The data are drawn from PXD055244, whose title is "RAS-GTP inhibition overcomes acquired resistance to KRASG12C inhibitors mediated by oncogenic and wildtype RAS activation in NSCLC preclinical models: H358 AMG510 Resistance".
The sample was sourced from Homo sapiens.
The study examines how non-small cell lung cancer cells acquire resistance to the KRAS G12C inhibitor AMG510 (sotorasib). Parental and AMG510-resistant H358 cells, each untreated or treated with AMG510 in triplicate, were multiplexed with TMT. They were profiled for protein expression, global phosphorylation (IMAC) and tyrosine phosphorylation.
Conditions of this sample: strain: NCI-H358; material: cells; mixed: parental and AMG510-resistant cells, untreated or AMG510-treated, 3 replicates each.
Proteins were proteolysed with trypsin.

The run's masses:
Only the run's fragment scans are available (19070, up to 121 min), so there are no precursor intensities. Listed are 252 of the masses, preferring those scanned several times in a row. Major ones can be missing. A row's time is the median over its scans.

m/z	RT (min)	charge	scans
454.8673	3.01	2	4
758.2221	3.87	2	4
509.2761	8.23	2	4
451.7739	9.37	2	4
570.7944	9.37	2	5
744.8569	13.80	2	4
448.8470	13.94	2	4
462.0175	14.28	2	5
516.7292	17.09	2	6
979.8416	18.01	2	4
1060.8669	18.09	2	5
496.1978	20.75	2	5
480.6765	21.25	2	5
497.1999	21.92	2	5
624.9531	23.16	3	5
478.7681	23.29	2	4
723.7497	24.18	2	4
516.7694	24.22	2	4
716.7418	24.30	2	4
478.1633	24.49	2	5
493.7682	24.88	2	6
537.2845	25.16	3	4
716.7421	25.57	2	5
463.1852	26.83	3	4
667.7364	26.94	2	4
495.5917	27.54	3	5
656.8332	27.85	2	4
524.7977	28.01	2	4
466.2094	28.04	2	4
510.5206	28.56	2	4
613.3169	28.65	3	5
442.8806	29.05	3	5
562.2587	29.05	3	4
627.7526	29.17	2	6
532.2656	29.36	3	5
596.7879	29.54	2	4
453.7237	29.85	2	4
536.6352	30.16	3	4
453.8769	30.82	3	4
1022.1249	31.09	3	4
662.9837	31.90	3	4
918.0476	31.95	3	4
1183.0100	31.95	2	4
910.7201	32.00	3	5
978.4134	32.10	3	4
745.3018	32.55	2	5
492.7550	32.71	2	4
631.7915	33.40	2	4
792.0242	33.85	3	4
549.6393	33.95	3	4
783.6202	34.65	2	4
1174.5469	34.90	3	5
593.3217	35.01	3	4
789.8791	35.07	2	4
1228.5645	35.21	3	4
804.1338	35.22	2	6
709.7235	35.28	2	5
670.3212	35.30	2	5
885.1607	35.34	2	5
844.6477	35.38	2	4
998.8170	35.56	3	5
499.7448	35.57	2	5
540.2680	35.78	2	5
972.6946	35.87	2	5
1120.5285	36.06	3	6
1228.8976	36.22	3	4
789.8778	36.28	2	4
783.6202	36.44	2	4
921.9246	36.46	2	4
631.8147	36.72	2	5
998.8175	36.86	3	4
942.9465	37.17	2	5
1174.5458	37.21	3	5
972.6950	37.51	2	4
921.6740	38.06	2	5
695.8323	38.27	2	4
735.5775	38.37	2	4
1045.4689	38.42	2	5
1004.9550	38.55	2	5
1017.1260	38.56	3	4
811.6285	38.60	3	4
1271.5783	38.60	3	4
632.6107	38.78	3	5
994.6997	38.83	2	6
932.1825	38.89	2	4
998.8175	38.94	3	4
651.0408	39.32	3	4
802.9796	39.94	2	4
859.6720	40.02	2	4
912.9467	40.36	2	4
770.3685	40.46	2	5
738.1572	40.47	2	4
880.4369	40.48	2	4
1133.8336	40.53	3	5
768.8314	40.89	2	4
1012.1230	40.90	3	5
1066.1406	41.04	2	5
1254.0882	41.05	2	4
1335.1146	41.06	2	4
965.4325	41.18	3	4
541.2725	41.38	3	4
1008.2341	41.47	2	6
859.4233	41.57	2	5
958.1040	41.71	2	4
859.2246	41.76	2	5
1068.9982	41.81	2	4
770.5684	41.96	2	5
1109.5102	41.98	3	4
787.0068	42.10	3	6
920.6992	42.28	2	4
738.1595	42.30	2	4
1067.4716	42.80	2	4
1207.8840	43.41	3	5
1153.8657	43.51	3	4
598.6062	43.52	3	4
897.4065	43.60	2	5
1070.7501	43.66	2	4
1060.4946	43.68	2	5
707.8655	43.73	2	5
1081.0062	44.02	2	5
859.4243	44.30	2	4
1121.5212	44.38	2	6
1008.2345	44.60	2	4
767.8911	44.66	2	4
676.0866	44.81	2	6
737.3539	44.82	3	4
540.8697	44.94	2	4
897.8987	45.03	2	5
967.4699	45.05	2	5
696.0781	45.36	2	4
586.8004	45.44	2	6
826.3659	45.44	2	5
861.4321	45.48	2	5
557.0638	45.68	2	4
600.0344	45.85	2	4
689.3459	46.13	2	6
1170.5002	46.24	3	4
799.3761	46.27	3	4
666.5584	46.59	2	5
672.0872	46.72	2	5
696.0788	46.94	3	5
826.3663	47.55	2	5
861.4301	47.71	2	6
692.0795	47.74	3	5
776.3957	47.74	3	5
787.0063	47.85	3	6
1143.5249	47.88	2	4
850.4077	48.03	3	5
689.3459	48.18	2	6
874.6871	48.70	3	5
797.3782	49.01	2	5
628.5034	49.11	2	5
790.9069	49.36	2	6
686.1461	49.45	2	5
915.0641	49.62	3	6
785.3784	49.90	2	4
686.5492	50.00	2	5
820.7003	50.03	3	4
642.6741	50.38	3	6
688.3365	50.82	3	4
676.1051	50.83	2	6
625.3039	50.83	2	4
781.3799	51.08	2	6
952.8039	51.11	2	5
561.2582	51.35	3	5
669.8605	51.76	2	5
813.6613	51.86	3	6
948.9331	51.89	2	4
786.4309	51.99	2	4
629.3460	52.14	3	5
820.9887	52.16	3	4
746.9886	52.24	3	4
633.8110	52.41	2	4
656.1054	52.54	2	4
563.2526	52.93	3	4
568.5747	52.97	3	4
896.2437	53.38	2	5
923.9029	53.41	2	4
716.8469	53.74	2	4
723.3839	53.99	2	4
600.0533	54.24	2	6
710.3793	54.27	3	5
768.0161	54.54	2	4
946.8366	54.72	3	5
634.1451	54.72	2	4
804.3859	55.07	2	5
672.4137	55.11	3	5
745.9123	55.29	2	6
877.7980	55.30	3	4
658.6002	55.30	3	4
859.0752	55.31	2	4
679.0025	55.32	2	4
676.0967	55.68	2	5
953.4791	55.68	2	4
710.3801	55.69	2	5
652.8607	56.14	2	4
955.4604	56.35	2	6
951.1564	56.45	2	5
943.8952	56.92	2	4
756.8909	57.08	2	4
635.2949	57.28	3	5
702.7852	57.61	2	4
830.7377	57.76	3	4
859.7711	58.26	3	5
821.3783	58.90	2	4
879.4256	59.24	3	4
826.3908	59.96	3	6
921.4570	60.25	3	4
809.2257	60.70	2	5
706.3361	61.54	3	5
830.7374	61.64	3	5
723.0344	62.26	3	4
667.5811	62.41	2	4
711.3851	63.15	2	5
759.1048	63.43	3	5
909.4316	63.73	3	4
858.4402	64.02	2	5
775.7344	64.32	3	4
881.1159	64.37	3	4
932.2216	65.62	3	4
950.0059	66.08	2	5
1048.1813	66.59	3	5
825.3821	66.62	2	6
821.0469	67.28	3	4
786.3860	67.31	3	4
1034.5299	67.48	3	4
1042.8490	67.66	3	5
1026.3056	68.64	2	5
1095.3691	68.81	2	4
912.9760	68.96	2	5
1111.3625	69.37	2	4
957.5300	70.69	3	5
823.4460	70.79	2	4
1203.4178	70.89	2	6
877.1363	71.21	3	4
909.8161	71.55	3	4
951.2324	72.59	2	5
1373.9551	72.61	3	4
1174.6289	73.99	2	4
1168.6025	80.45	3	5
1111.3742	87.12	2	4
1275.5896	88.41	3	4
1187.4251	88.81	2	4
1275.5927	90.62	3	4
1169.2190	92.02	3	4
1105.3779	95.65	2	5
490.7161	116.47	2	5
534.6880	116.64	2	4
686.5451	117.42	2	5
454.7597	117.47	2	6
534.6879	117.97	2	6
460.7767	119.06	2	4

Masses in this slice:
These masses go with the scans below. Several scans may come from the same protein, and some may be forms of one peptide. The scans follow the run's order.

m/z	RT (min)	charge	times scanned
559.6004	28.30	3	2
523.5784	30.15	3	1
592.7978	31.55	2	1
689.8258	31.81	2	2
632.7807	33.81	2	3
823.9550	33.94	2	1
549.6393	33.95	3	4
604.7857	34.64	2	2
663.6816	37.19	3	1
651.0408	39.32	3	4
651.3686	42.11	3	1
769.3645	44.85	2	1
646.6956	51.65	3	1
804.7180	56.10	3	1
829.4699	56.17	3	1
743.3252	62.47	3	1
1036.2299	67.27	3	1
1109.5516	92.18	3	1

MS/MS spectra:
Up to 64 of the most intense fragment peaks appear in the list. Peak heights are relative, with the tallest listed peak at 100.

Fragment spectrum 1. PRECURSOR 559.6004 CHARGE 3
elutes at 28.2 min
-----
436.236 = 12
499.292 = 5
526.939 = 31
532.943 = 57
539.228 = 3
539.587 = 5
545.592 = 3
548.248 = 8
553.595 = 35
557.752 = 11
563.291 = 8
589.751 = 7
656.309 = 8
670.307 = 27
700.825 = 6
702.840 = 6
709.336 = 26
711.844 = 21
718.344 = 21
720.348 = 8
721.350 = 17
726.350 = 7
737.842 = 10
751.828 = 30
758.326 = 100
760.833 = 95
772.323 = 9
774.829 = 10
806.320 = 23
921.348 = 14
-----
Marked peaks: y4 at 563.291, y5 at 806.320, y6 at 921.348, y7^2+ at 539.228, y8^2+ at 589.751, b2 at 499.292, b5^2+ at 436.236, b6^2+ at 557.752, b8^2+ at 670.307, p-H3PO4^3+ at 526.939, p-H2O^3+ at 553.595
Top hit: (+304.21)-GHTRDY(+79.97)PQYR, near certain
Source protein: Protein PRRC2C (PRRC2C, Q9Y520)

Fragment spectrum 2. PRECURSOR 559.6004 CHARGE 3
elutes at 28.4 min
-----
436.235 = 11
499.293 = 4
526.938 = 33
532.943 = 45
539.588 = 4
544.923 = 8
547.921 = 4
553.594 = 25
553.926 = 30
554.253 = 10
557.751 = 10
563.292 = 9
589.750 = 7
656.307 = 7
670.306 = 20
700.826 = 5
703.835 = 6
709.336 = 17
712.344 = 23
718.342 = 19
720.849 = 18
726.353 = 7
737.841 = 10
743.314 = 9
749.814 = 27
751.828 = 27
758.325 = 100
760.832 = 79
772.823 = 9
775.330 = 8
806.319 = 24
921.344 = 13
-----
Same precursor as scan 1 and at about the same time. The peaks in common include that scan's b2, b5^2+, b6^2+, b8^2+, y4, y5, y6 and y8^2+.
Marked peaks: y4 at 563.292, y5 at 806.319, y6 at 921.344, y8^2+ at 589.750, b2 at 499.293, b5^2+ at 436.235, b6^2+ at 557.751, b8^2+ at 670.306, p-H3PO4^3+ at 526.938, p-H2O^3+ at 553.594, p-NH3^3+ at 553.926
Top hit: (+304.21)-GHTRDY(+79.97)PQYR, near certain
Source protein: Protein PRRC2C (PRRC2C, Q9Y520)

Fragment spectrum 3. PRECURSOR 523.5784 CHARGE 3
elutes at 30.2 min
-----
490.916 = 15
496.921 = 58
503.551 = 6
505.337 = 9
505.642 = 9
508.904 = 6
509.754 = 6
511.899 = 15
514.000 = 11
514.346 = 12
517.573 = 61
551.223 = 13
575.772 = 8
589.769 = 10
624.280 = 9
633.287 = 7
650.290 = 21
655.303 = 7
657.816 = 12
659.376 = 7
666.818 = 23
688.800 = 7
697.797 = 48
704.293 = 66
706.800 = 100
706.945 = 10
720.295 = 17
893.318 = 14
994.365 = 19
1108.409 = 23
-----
Marked peaks: y4 at 551.223, y5 at 650.290, y6 at 893.318, y7 at 994.365, y8 at 1108.409, b5^2+ at 509.754, b6^2+ at 589.769, b7^2+ at 633.287, b3-NH3 at 659.376, b7-H2O^2+ at 624.280, b8-H2O^2+ at 688.800, p-H3PO4^3+ at 490.916, p-H2O^3+ at 517.573
Top hit: (+304.21)-RNTY(+79.97)VC(+57.02)SER, near certain
Source protein: MAP/microtubule affinity-regulating kinase 3 (MARK3, P27448)

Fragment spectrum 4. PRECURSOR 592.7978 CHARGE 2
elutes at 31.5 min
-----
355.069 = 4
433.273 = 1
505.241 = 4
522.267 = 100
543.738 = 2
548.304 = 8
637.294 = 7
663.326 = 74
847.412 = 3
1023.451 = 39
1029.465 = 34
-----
Marked peaks: y4 at 522.267, y5 at 637.294, b1 at 433.273, b2 at 548.304, b3 at 663.326, b5 at 847.412, y4-NH3 at 505.241
Top hit: (+304.21)-QDDPSYR, likely
Source protein: Catenin beta-1 (CTNNB1, P35222), if the peptide is right

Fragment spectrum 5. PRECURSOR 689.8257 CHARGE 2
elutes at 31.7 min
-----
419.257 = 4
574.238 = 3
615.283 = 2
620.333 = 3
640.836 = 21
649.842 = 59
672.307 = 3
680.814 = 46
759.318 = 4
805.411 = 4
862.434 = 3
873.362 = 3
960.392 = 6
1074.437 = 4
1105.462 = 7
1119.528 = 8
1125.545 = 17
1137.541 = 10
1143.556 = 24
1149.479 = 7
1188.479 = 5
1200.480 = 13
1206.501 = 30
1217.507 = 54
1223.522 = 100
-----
Marked peaks: y4 at 574.238, y6 at 759.318, y7 at 873.362, y8 at 960.392, b1 at 419.257, b3 at 620.333, b5 at 805.411, b6 at 862.434, b7 at 1105.462, p-H3PO4^2+ at 640.836, p-H2O^2+ at 680.814
Top hit: (+304.21)-NSNANGY(+79.97)VR, near certain
Source protein: Semaphorin-4C (SEMA4C, Q9C0C4)

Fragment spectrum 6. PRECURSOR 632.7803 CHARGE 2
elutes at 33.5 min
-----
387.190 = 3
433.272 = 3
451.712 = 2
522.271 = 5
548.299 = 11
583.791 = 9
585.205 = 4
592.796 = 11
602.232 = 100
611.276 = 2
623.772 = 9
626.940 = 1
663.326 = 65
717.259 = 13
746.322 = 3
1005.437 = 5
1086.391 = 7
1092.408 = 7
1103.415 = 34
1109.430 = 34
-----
Marked peaks: y4 at 602.232, y5 at 717.259, b1 at 433.272, b2 at 548.299, b3 at 663.326, y4-NH3 at 585.205, p-H3PO4^2+ at 583.791, p-H2O^2+ at 623.772
Top hit: (+304.21)-QDDPSY(+79.97)R, very likely
Source protein: Catenin beta-1 (CTNNB1, P35222)

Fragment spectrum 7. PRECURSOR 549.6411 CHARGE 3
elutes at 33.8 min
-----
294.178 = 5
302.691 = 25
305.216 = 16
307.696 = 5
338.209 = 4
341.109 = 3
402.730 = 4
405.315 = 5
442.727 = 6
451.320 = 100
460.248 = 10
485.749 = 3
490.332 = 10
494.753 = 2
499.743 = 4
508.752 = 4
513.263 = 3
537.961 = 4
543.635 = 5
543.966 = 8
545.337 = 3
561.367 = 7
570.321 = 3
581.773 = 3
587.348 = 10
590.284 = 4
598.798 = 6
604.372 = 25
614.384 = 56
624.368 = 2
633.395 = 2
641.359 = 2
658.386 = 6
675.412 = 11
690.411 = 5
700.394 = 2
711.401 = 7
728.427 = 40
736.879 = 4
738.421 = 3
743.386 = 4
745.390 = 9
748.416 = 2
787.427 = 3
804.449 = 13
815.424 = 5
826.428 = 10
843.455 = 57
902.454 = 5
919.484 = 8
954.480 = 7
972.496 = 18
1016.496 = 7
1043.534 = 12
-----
Marked peaks: y1 at 451.320, y2 at 614.384, y2^2+ at 307.696, y3 at 728.427, y4 at 843.455, y5 at 972.496, y6 at 1043.534, y7^2+ at 738.421, b3 at 604.372, b3^2+ at 302.691, b4 at 675.412, b4^2+ at 338.209, b5 at 804.449, b5^2+ at 402.730, b6 at 919.484, b6^2+ at 460.248, b8^2+ at 598.798, y3-NH3 at 711.401, y4-NH3 at 826.428, y5-H2O at 954.480, y6-H2O^2+ at 513.263, b3-NH3 at 587.348, b3-NH3^2+ at 294.178, b4-NH3 at 658.386, b5-NH3 at 787.427, b6-NH3 at 902.454, b7-NH3 at 1016.496, b7-NH3^2+ at 508.752, b8-NH3^2+ at 590.284, p-H2O^3+ at 543.635, p-NH3^3+ at 543.966, internal GK(+304.21) at 490.332, internal GK(+304.21)A at 561.367, internal GK(+304.21)AE at 690.411, internal K(+304.21)AED at 748.416, intact tag at 305.216
Top hit: NGK(+304.21)AEDNYK(+304.21), near certain

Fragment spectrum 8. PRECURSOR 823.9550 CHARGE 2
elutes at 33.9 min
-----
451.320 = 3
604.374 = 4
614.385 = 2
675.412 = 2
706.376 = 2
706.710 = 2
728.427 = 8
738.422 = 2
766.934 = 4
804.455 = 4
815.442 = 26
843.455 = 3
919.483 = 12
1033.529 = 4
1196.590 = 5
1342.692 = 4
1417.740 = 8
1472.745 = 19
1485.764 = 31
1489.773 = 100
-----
The same neutral mass as scan 7, at another charge and at about the same time. Shared peaks include that scan's b4, b5, b6, y1, y2, y3, y4 and y7^2+.
Marked peaks: y1 at 451.320, y2 at 614.385, y3 at 728.427, y4 at 843.455, y7^2+ at 738.422, y8^2+ at 766.934, b3 at 604.374, b4 at 675.412, b5 at 804.455, b6 at 919.483, b7 at 1033.529, b8 at 1196.590, p-NH3^2+ at 815.442
Top hit: NGK(+304.21)AEDNYK(+304.21), near certain

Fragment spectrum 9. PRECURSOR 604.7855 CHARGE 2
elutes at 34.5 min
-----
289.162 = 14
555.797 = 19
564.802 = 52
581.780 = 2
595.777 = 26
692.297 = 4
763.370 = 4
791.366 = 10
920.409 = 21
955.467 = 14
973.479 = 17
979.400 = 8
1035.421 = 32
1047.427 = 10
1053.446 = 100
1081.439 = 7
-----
Marked peaks: y2 at 289.162, b3 at 692.297, b4 at 791.366, b5 at 920.409, a4 at 763.370, p-H3PO4^2+ at 555.797, p-H2O^2+ at 595.777
Top hit: (+304.21)-SY(+79.97)GVENR, very likely
Source protein: Retinoic acid-induced protein 3 (GPRC5A, Q8NFJ5)

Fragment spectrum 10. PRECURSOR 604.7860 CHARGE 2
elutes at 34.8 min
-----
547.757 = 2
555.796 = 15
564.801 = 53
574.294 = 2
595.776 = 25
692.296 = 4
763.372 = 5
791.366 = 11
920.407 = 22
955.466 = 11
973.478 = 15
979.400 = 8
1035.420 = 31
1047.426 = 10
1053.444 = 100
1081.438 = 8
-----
Same precursor as scan 9 and at about the same time. Shared peaks include that scan's b3, b4 and b5.
Marked peaks: y5 at 574.294, b3 at 692.296, b4 at 791.366, b5 at 920.407, a4 at 763.372, p-H3PO4^2+ at 555.796, p-H2O^2+ at 595.776
Top hit: (+304.21)-SY(+79.97)GVENR, very likely
Source protein: Retinoic acid-induced protein 3 (GPRC5A, Q8NFJ5)

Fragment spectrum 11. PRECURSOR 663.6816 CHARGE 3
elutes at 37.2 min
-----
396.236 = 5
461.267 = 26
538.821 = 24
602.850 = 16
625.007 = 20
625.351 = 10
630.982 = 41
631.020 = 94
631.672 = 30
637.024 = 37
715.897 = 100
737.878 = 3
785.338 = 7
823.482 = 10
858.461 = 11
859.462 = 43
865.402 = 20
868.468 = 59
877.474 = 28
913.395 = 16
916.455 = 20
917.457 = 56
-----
Marked peaks: y5 at 823.482, y7^2+ at 538.821, y8^2+ at 602.850, y10^2+ at 715.897, b4 at 785.338, b5 at 913.395, b2-H3PO4 at 461.267, p-H3PO4^3+ at 631.020
Top hit: (+304.21)-SS(+79.97)PEQPRPSTSK(+304.21), very likely
Source protein: Protein PML (PML, P29590)

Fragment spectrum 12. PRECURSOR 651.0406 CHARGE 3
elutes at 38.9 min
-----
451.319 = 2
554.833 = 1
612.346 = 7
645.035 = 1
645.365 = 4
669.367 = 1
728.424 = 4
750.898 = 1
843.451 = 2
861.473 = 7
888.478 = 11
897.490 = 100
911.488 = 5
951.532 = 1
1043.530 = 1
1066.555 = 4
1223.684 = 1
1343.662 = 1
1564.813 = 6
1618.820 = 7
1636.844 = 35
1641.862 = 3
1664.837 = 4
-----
Against scan 7, this peptide measures about 304.20 Da heavier. Shared peaks include that scan's y1, y3, y4 and y6. Moved by the same mass, divided by the ion's charge: scan 7's b5^2+ to 554.833, b6 to 1223.684, b6^2+ to 612.346, b8^2+ to 750.898.
Marked peaks: y1 at 451.319, y3 at 728.424, y4 at 843.451, y6 at 1043.530, b5^2+ at 554.833, b6 at 1223.684, b6^2+ at 612.346, b7^2+ at 669.367, b8^2+ at 750.898, p-H2O^3+ at 645.035, p-NH3^3+ at 645.365
Top hit: (+304.21)-NGK(+304.21)AEDNYK(+304.21), very likely

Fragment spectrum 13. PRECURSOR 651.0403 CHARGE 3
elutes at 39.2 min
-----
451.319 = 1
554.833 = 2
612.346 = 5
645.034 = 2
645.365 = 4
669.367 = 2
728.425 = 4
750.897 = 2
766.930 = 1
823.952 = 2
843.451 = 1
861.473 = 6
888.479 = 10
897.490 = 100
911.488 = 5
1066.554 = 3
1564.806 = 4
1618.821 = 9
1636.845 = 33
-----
Same precursor as scan 12 and at about the same time. The peaks in common include that scan's b5^2+, b6^2+, b7^2+, b8^2+, y1, y3 and y4.
Marked peaks: y1 at 451.319, y3 at 728.425, y4 at 843.451, y8^2+ at 766.930, b5^2+ at 554.833, b6^2+ at 612.346, b7^2+ at 669.367, b8^2+ at 750.897, p-H2O^3+ at 645.034, p-NH3^3+ at 645.365
Top hit: (+304.21)-NGK(+304.21)AEDNYK(+304.21), very likely

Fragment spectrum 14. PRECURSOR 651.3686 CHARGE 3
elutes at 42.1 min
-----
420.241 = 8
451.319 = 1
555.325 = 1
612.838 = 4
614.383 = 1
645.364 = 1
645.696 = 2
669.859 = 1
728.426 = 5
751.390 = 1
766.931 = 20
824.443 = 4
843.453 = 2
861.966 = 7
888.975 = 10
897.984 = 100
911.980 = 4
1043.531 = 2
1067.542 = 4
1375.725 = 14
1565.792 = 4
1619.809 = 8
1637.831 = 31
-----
Against scan 12, the neutral mass is about 0.98 Da heavier. The peaks in common include that scan's y1, y3, y4 and y6. Shifted by that mass, divided by the ion's charge: scan 12's b5^2+ to 555.325, b6^2+ to 612.838, b7^2+ to 669.859, b8^2+ to 751.390.
Marked peaks: y1 at 451.319, y2 at 614.383, y3 at 728.426, y4 at 843.453, y6 at 1043.531, y8^2+ at 766.931, b1 at 420.241, b5^2+ at 555.325, b6^2+ at 612.838, b7^2+ at 669.859, b8^2+ at 751.390, p-H2O^3+ at 645.364, p-NH3^3+ at 645.696
Top hit: (+304.21)-N(+0.98)GK(+304.21)AEDNYK(+304.21), near certain

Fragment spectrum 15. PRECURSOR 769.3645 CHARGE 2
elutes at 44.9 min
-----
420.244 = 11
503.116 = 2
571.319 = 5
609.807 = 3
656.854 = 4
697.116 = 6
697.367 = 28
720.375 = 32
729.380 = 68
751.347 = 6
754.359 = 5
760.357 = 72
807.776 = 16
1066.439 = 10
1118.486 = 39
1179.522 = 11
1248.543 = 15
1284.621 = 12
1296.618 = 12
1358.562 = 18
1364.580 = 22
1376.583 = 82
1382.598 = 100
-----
Marked peaks: y9 at 1118.486, b1 at 420.244, b6 at 1066.439, b7 at 1179.522, b8-H2O at 1248.543, p-H3PO4^2+ at 720.375, p-H2O^2+ at 760.357
Top hit: (+304.21)-DSTY(+79.97)SQLSPR, very likely
Source protein: Protein phosphatase 1 regulatory subunit 29 (ELFN2, Q5R3F8)

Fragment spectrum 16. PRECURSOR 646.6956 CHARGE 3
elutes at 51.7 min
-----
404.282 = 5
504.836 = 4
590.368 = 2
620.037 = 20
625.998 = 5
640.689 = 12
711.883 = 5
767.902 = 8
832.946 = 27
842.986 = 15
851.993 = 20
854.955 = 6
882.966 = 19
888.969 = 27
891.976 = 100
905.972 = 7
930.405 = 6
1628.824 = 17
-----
Marked peaks: y7 at 930.405, y10^2+ at 767.902, b1 at 404.282, b4^2+ at 504.836, b6^2+ at 590.368, b7^2+ at 711.883, b9^2+ at 832.946, p-H2O^3+ at 640.689
Top hit: (+304.21)-VATK(+304.21)GNY(+79.97)IEVR, near certain
Source protein: Protein phosphatase 1 regulatory subunit 29 (ELFN2, Q5R3F8)

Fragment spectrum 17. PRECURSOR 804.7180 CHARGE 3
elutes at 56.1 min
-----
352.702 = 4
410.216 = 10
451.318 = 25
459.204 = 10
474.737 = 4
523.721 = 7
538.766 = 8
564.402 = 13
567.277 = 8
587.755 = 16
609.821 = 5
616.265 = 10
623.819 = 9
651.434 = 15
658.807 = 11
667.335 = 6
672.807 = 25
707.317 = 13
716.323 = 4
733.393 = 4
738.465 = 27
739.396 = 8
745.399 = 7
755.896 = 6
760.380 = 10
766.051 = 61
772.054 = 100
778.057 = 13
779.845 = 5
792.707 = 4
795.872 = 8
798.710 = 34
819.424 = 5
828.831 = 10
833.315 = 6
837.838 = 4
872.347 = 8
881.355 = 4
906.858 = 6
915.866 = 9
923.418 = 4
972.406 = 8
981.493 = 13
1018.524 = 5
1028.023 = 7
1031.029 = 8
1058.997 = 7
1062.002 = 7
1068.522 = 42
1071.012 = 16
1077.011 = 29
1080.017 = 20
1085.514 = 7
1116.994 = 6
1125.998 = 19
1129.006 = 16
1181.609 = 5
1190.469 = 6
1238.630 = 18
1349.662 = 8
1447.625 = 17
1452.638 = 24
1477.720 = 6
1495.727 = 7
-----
Marked peaks: y1 at 451.318, y2 at 564.402, y3 at 651.434, y4 at 738.465, y5 at 981.493, y6 at 1068.522, y7 at 1181.609, y8 at 1238.630, y10 at 1495.727, b5^2+ at 459.204, b6^2+ at 523.721, b7^2+ at 587.755, b8^2+ at 616.265, b9^2+ at 672.807, b10^2+ at 716.323, b11^2+ at 837.838, b12^2+ at 881.355, y9-NH3 at 1349.662, y10-H2O at 1477.720, b4-H3PO4^2+ at 352.702, b5-H3PO4 at 819.424, b5-H3PO4^2+ at 410.216, b6-H3PO4^2+ at 474.737, b7-H3PO4^2+ at 538.766, b8-H3PO4^2+ at 567.277, b9-H3PO4^2+ at 623.819, b10-H3PO4^2+ at 667.335, b10-H2O^2+ at 707.317, b11-H2O^2+ at 828.831, b12-H2O^2+ at 872.347, b13-H2O^2+ at 915.866, b14-H2O^2+ at 972.406, p-H3PO4^3+ at 772.054, p-H2O^3+ at 798.710
Top hit: (+304.21)-RSS(+79.97)SDEQGLSY(+79.97)SSLK(+304.21), long shot; alternatively (+304.21)-RSSS(+79.97)DEQGLSY(+79.97)SSLK(+304.21), long shot; alternatively (+304.21)-RS(+79.97)SSDEQGLSY(+79.97)SSLK(+304.21), long shot
Source protein: Interleukin-1 receptor accessory protein (IL1RAP, Q9NPH3)

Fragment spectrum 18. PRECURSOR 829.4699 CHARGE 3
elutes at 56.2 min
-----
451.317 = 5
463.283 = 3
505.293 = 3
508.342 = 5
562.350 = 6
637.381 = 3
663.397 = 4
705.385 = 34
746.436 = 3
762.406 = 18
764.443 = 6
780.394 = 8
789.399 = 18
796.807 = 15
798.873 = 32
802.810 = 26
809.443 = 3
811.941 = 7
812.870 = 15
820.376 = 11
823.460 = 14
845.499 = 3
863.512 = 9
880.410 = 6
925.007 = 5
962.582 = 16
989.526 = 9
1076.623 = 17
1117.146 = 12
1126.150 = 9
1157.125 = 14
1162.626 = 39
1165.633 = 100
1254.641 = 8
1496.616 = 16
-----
Marked peaks: y1 at 451.317, y2 at 508.342, y3 at 637.381, y4 at 880.410, y6^2+ at 705.385, y7^2+ at 762.406, y8^2+ at 811.941, b2 at 463.283, b3 at 562.350, b4 at 663.397, b5 at 764.443, b6 at 863.512, b7 at 962.582, b8 at 1076.623, b11^2+ at 925.007, b12^2+ at 989.526, b5-H2O at 746.436, b6-H2O at 845.499, p-NH3^3+ at 823.460
Top hit: (+304.21)-SAVTTVVNPK(+304.21)Y(+79.97)EGK(+304.21) via the M+1 peak, near certain
Source protein: Integrin beta-1 (ITGB1, P05556)

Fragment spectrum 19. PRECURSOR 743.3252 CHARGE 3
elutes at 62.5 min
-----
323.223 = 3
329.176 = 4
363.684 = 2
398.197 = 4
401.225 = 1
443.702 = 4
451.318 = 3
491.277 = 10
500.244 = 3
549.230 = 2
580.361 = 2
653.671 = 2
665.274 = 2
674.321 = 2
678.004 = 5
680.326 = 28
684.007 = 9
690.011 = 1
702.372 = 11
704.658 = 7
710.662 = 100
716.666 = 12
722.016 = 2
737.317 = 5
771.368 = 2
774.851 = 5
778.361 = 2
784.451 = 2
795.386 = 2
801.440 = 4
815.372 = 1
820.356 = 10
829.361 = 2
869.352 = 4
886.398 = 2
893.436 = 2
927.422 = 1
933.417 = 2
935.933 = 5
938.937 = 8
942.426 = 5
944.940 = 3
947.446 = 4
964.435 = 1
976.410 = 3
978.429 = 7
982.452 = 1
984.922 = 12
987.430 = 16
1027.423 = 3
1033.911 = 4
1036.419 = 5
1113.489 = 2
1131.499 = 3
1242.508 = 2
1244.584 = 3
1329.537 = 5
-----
Marked peaks: y4^2+ at 329.176, y7^2+ at 549.230, y12^2+ at 869.352, b2 at 491.277, b4 at 702.372, b5 at 801.440, b7 at 1131.499, b8 at 1244.584, b13^2+ at 1027.423, y5-H3PO4^2+ at 363.684, y6-H3PO4 at 886.398, y6-H3PO4^2+ at 443.702, y7-H3PO4^2+ at 500.244, y8-H3PO4 at 1242.508, y9-H3PO4 at 1329.537, y9-H3PO4^2+ at 665.274, y12-H3PO4^2+ at 820.356, b7-H2O at 1113.489, b11-H3PO4^2+ at 815.372, b13-H3PO4^2+ at 978.429, p-H3PO4^3+ at 710.662, p-H2O^3+ at 737.317
Top hit: (+304.21)-GEPNVSY(+79.97)IC(+57.02)S(+79.97)RYYR, very likely
Source protein: Glycogen synthase kinase-3 beta (GSK3B, P49841) (or a close relative)

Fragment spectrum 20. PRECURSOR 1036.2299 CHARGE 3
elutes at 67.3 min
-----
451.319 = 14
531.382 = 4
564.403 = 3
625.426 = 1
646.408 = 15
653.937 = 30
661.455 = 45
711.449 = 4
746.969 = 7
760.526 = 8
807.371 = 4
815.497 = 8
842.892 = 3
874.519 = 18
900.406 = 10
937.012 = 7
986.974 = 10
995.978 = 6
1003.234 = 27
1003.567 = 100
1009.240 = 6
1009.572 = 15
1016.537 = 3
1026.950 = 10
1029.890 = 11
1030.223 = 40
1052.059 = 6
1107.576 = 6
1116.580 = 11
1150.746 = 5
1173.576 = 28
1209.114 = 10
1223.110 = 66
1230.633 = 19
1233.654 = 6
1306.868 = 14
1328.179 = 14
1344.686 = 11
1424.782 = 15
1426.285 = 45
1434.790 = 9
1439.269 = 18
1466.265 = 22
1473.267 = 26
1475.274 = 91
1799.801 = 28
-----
Marked peaks: y1 at 451.319, y2 at 564.403, y3 at 661.455, y4 at 760.526, y6^2+ at 625.426, y7 at 1306.868, y7^2+ at 653.937, y8^2+ at 711.449, y9^2+ at 746.969, y10^2+ at 815.497, y11^2+ at 937.012, y13^2+ at 1052.059, y14^2+ at 1116.580, y16^2+ at 1230.633, y18^2+ at 1344.686, b2 at 531.382, b3 at 646.408, b5 at 874.519, b6 at 1003.567, b8 at 1233.654, b10^2+ at 807.371, b11^2+ at 842.892, b12 at 1799.801, b12^2+ at 900.406, b15^2+ at 1173.576, b16^2+ at 1223.110, b18^2+ at 1328.179, y14-H2O^2+ at 1107.576, p-H3PO4^3+ at 1003.234, p-H2O^3+ at 1029.890, p-NH3^3+ at 1030.223
Top hit: (+304.21)-LLDIDETEY(+79.97)HADGGK(+304.21)VPIK(+304.21) via the M+1 peak, near certain
Source protein: Receptor tyrosine-protein kinase erbB-2 (ERBB2, P04626)

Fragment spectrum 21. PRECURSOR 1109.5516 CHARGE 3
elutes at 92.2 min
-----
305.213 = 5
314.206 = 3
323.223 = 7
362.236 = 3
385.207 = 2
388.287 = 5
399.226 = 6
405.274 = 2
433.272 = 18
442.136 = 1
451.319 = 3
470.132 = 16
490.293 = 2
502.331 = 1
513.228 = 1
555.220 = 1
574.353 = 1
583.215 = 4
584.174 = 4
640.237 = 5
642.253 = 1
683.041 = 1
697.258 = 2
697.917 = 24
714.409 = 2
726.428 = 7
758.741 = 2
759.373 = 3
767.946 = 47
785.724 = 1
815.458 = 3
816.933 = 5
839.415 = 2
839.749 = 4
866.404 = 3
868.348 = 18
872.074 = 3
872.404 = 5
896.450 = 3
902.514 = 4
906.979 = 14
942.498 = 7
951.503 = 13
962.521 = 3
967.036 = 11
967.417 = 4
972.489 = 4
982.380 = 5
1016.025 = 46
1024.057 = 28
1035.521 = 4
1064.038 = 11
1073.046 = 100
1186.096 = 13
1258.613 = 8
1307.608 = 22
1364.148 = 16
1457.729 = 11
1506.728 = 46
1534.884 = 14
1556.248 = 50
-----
Marked peaks: y3 at 314.206, b1 at 362.236, b2 at 433.272, b5 at 714.409, b6 at 815.458, b7 at 962.521, b8^2+ at 697.917, b9^2+ at 726.428, b10^2+ at 816.933, b13^2+ at 951.503, b14^2+ at 1016.025, b15^2+ at 1073.046, b17^2+ at 1186.096, b18^2+ at 1307.608, b19^2+ at 1364.148, b22^2+ at 1506.728, b23^2+ at 1556.248, b10-H3PO4 at 1534.884, b10-H3PO4^2+ at 767.946, b12-H2O^2+ at 906.979, b13-H3PO4^2+ at 902.514, b13-H2O^2+ at 942.498, b14-H3PO4^2+ at 967.036, b15-H3PO4^2+ at 1024.057, b15-H2O^2+ at 1064.038, b18-H3PO4^2+ at 1258.613, b22-H3PO4^2+ at 1457.729, a2 at 405.274, a3 at 502.331, internal GLDV at 385.207, internal LGLD at 399.226, internal PEY(+79.97) at 470.132, internal PTAEN at 513.228, internal PEY(+79.97)L at 583.215, internal NPEY(+79.97) at 584.174, internal PEY(+79.97)LG at 640.237, intact tag at 305.213
Top hit: (+304.21)-GAPPSTFK(+304.21)GT(+79.97)PTAENPEY(+79.97)LGLDVPV via the M+1 peak, near certain
Source protein: Receptor tyrosine-protein kinase erbB-2 (ERBB2, P04626)

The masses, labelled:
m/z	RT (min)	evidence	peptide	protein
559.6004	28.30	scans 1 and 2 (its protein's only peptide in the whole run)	(+304.21)-GHTRDY(+79.97)PQYR	PRRC2C (rests on one peptide)
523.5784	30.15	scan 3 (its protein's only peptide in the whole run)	(+304.21)-RNTY(+79.97)VC(+57.02)SER	MARK3 (rests on one peptide)
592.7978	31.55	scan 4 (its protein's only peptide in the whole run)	(+304.21)-QDDPSYR (uncertain)	CTNNB1, if the peptide is right (rests on one peptide)
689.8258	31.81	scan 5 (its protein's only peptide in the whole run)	(+304.21)-NSNANGY(+79.97)VR	SEMA4C (rests on one peptide)
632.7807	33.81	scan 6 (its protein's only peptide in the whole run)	(+304.21)-QDDPSY(+79.97)R	CTNNB1 (rests on one peptide)
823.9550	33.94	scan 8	NGK(+304.21)AEDNYK(+304.21)	-
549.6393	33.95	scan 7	NGK(+304.21)AEDNYK(+304.21)	-
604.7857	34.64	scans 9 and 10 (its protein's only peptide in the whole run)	(+304.21)-SY(+79.97)GVENR	GPRC5A (rests on one peptide)
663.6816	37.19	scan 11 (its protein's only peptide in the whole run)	(+304.21)-SS(+79.97)PEQPRPSTSK(+304.21)	PML (rests on one peptide)
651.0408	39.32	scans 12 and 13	(+304.21)-NGK(+304.21)AEDNYK(+304.21)	-
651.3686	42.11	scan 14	(+304.21)-N(+0.98)GK(+304.21)AEDNYK(+304.21)	-
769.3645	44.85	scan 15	(+304.21)-DSTY(+79.97)SQLSPR	ELFN2
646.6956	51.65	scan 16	(+304.21)-VATK(+304.21)GNY(+79.97)IEVR	ELFN2
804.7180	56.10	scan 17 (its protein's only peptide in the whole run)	(+304.21)-RSS(+79.97)SDEQGLSY(+79.97)SSLK(+304.21) (site uncertain)	IL1RAP (rests on one peptide)
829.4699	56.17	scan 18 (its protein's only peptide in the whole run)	(+304.21)-SAVTTVVNPK(+304.21)Y(+79.97)EGK(+304.21) via the M+1 peak	ITGB1 (rests on one peptide)
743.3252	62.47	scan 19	(+304.21)-GEPNVSY(+79.97)IC(+57.02)S(+79.97)RYYR	GSK3B (or a close relative)
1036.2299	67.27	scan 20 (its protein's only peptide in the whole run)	(+304.21)-LLDIDETEY(+79.97)HADGGK(+304.21)VPIK(+304.21) via the M+1 peak	ERBB2 (rests on one peptide)
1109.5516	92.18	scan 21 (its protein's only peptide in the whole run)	(+304.21)-GAPPSTFK(+304.21)GT(+79.97)PTAENPEY(+79.97)LGLDVPV via the M+1 peak	ERBB2 (rests on one peptide)

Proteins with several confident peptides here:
- Scans 15 and 16: 2 peptides of Protein phosphatase 1 regulatory subunit 29 (ELFN2, Q5R3F8). These scans cover residues 496-506 and 740-749 of its 820 residues.
- Scans 20 and 21: 2 peptides of Receptor tyrosine-protein kinase erbB-2 (ERBB2, P04626). These scans cover residues 869-887 and 1231-1255 of its 1255 residues.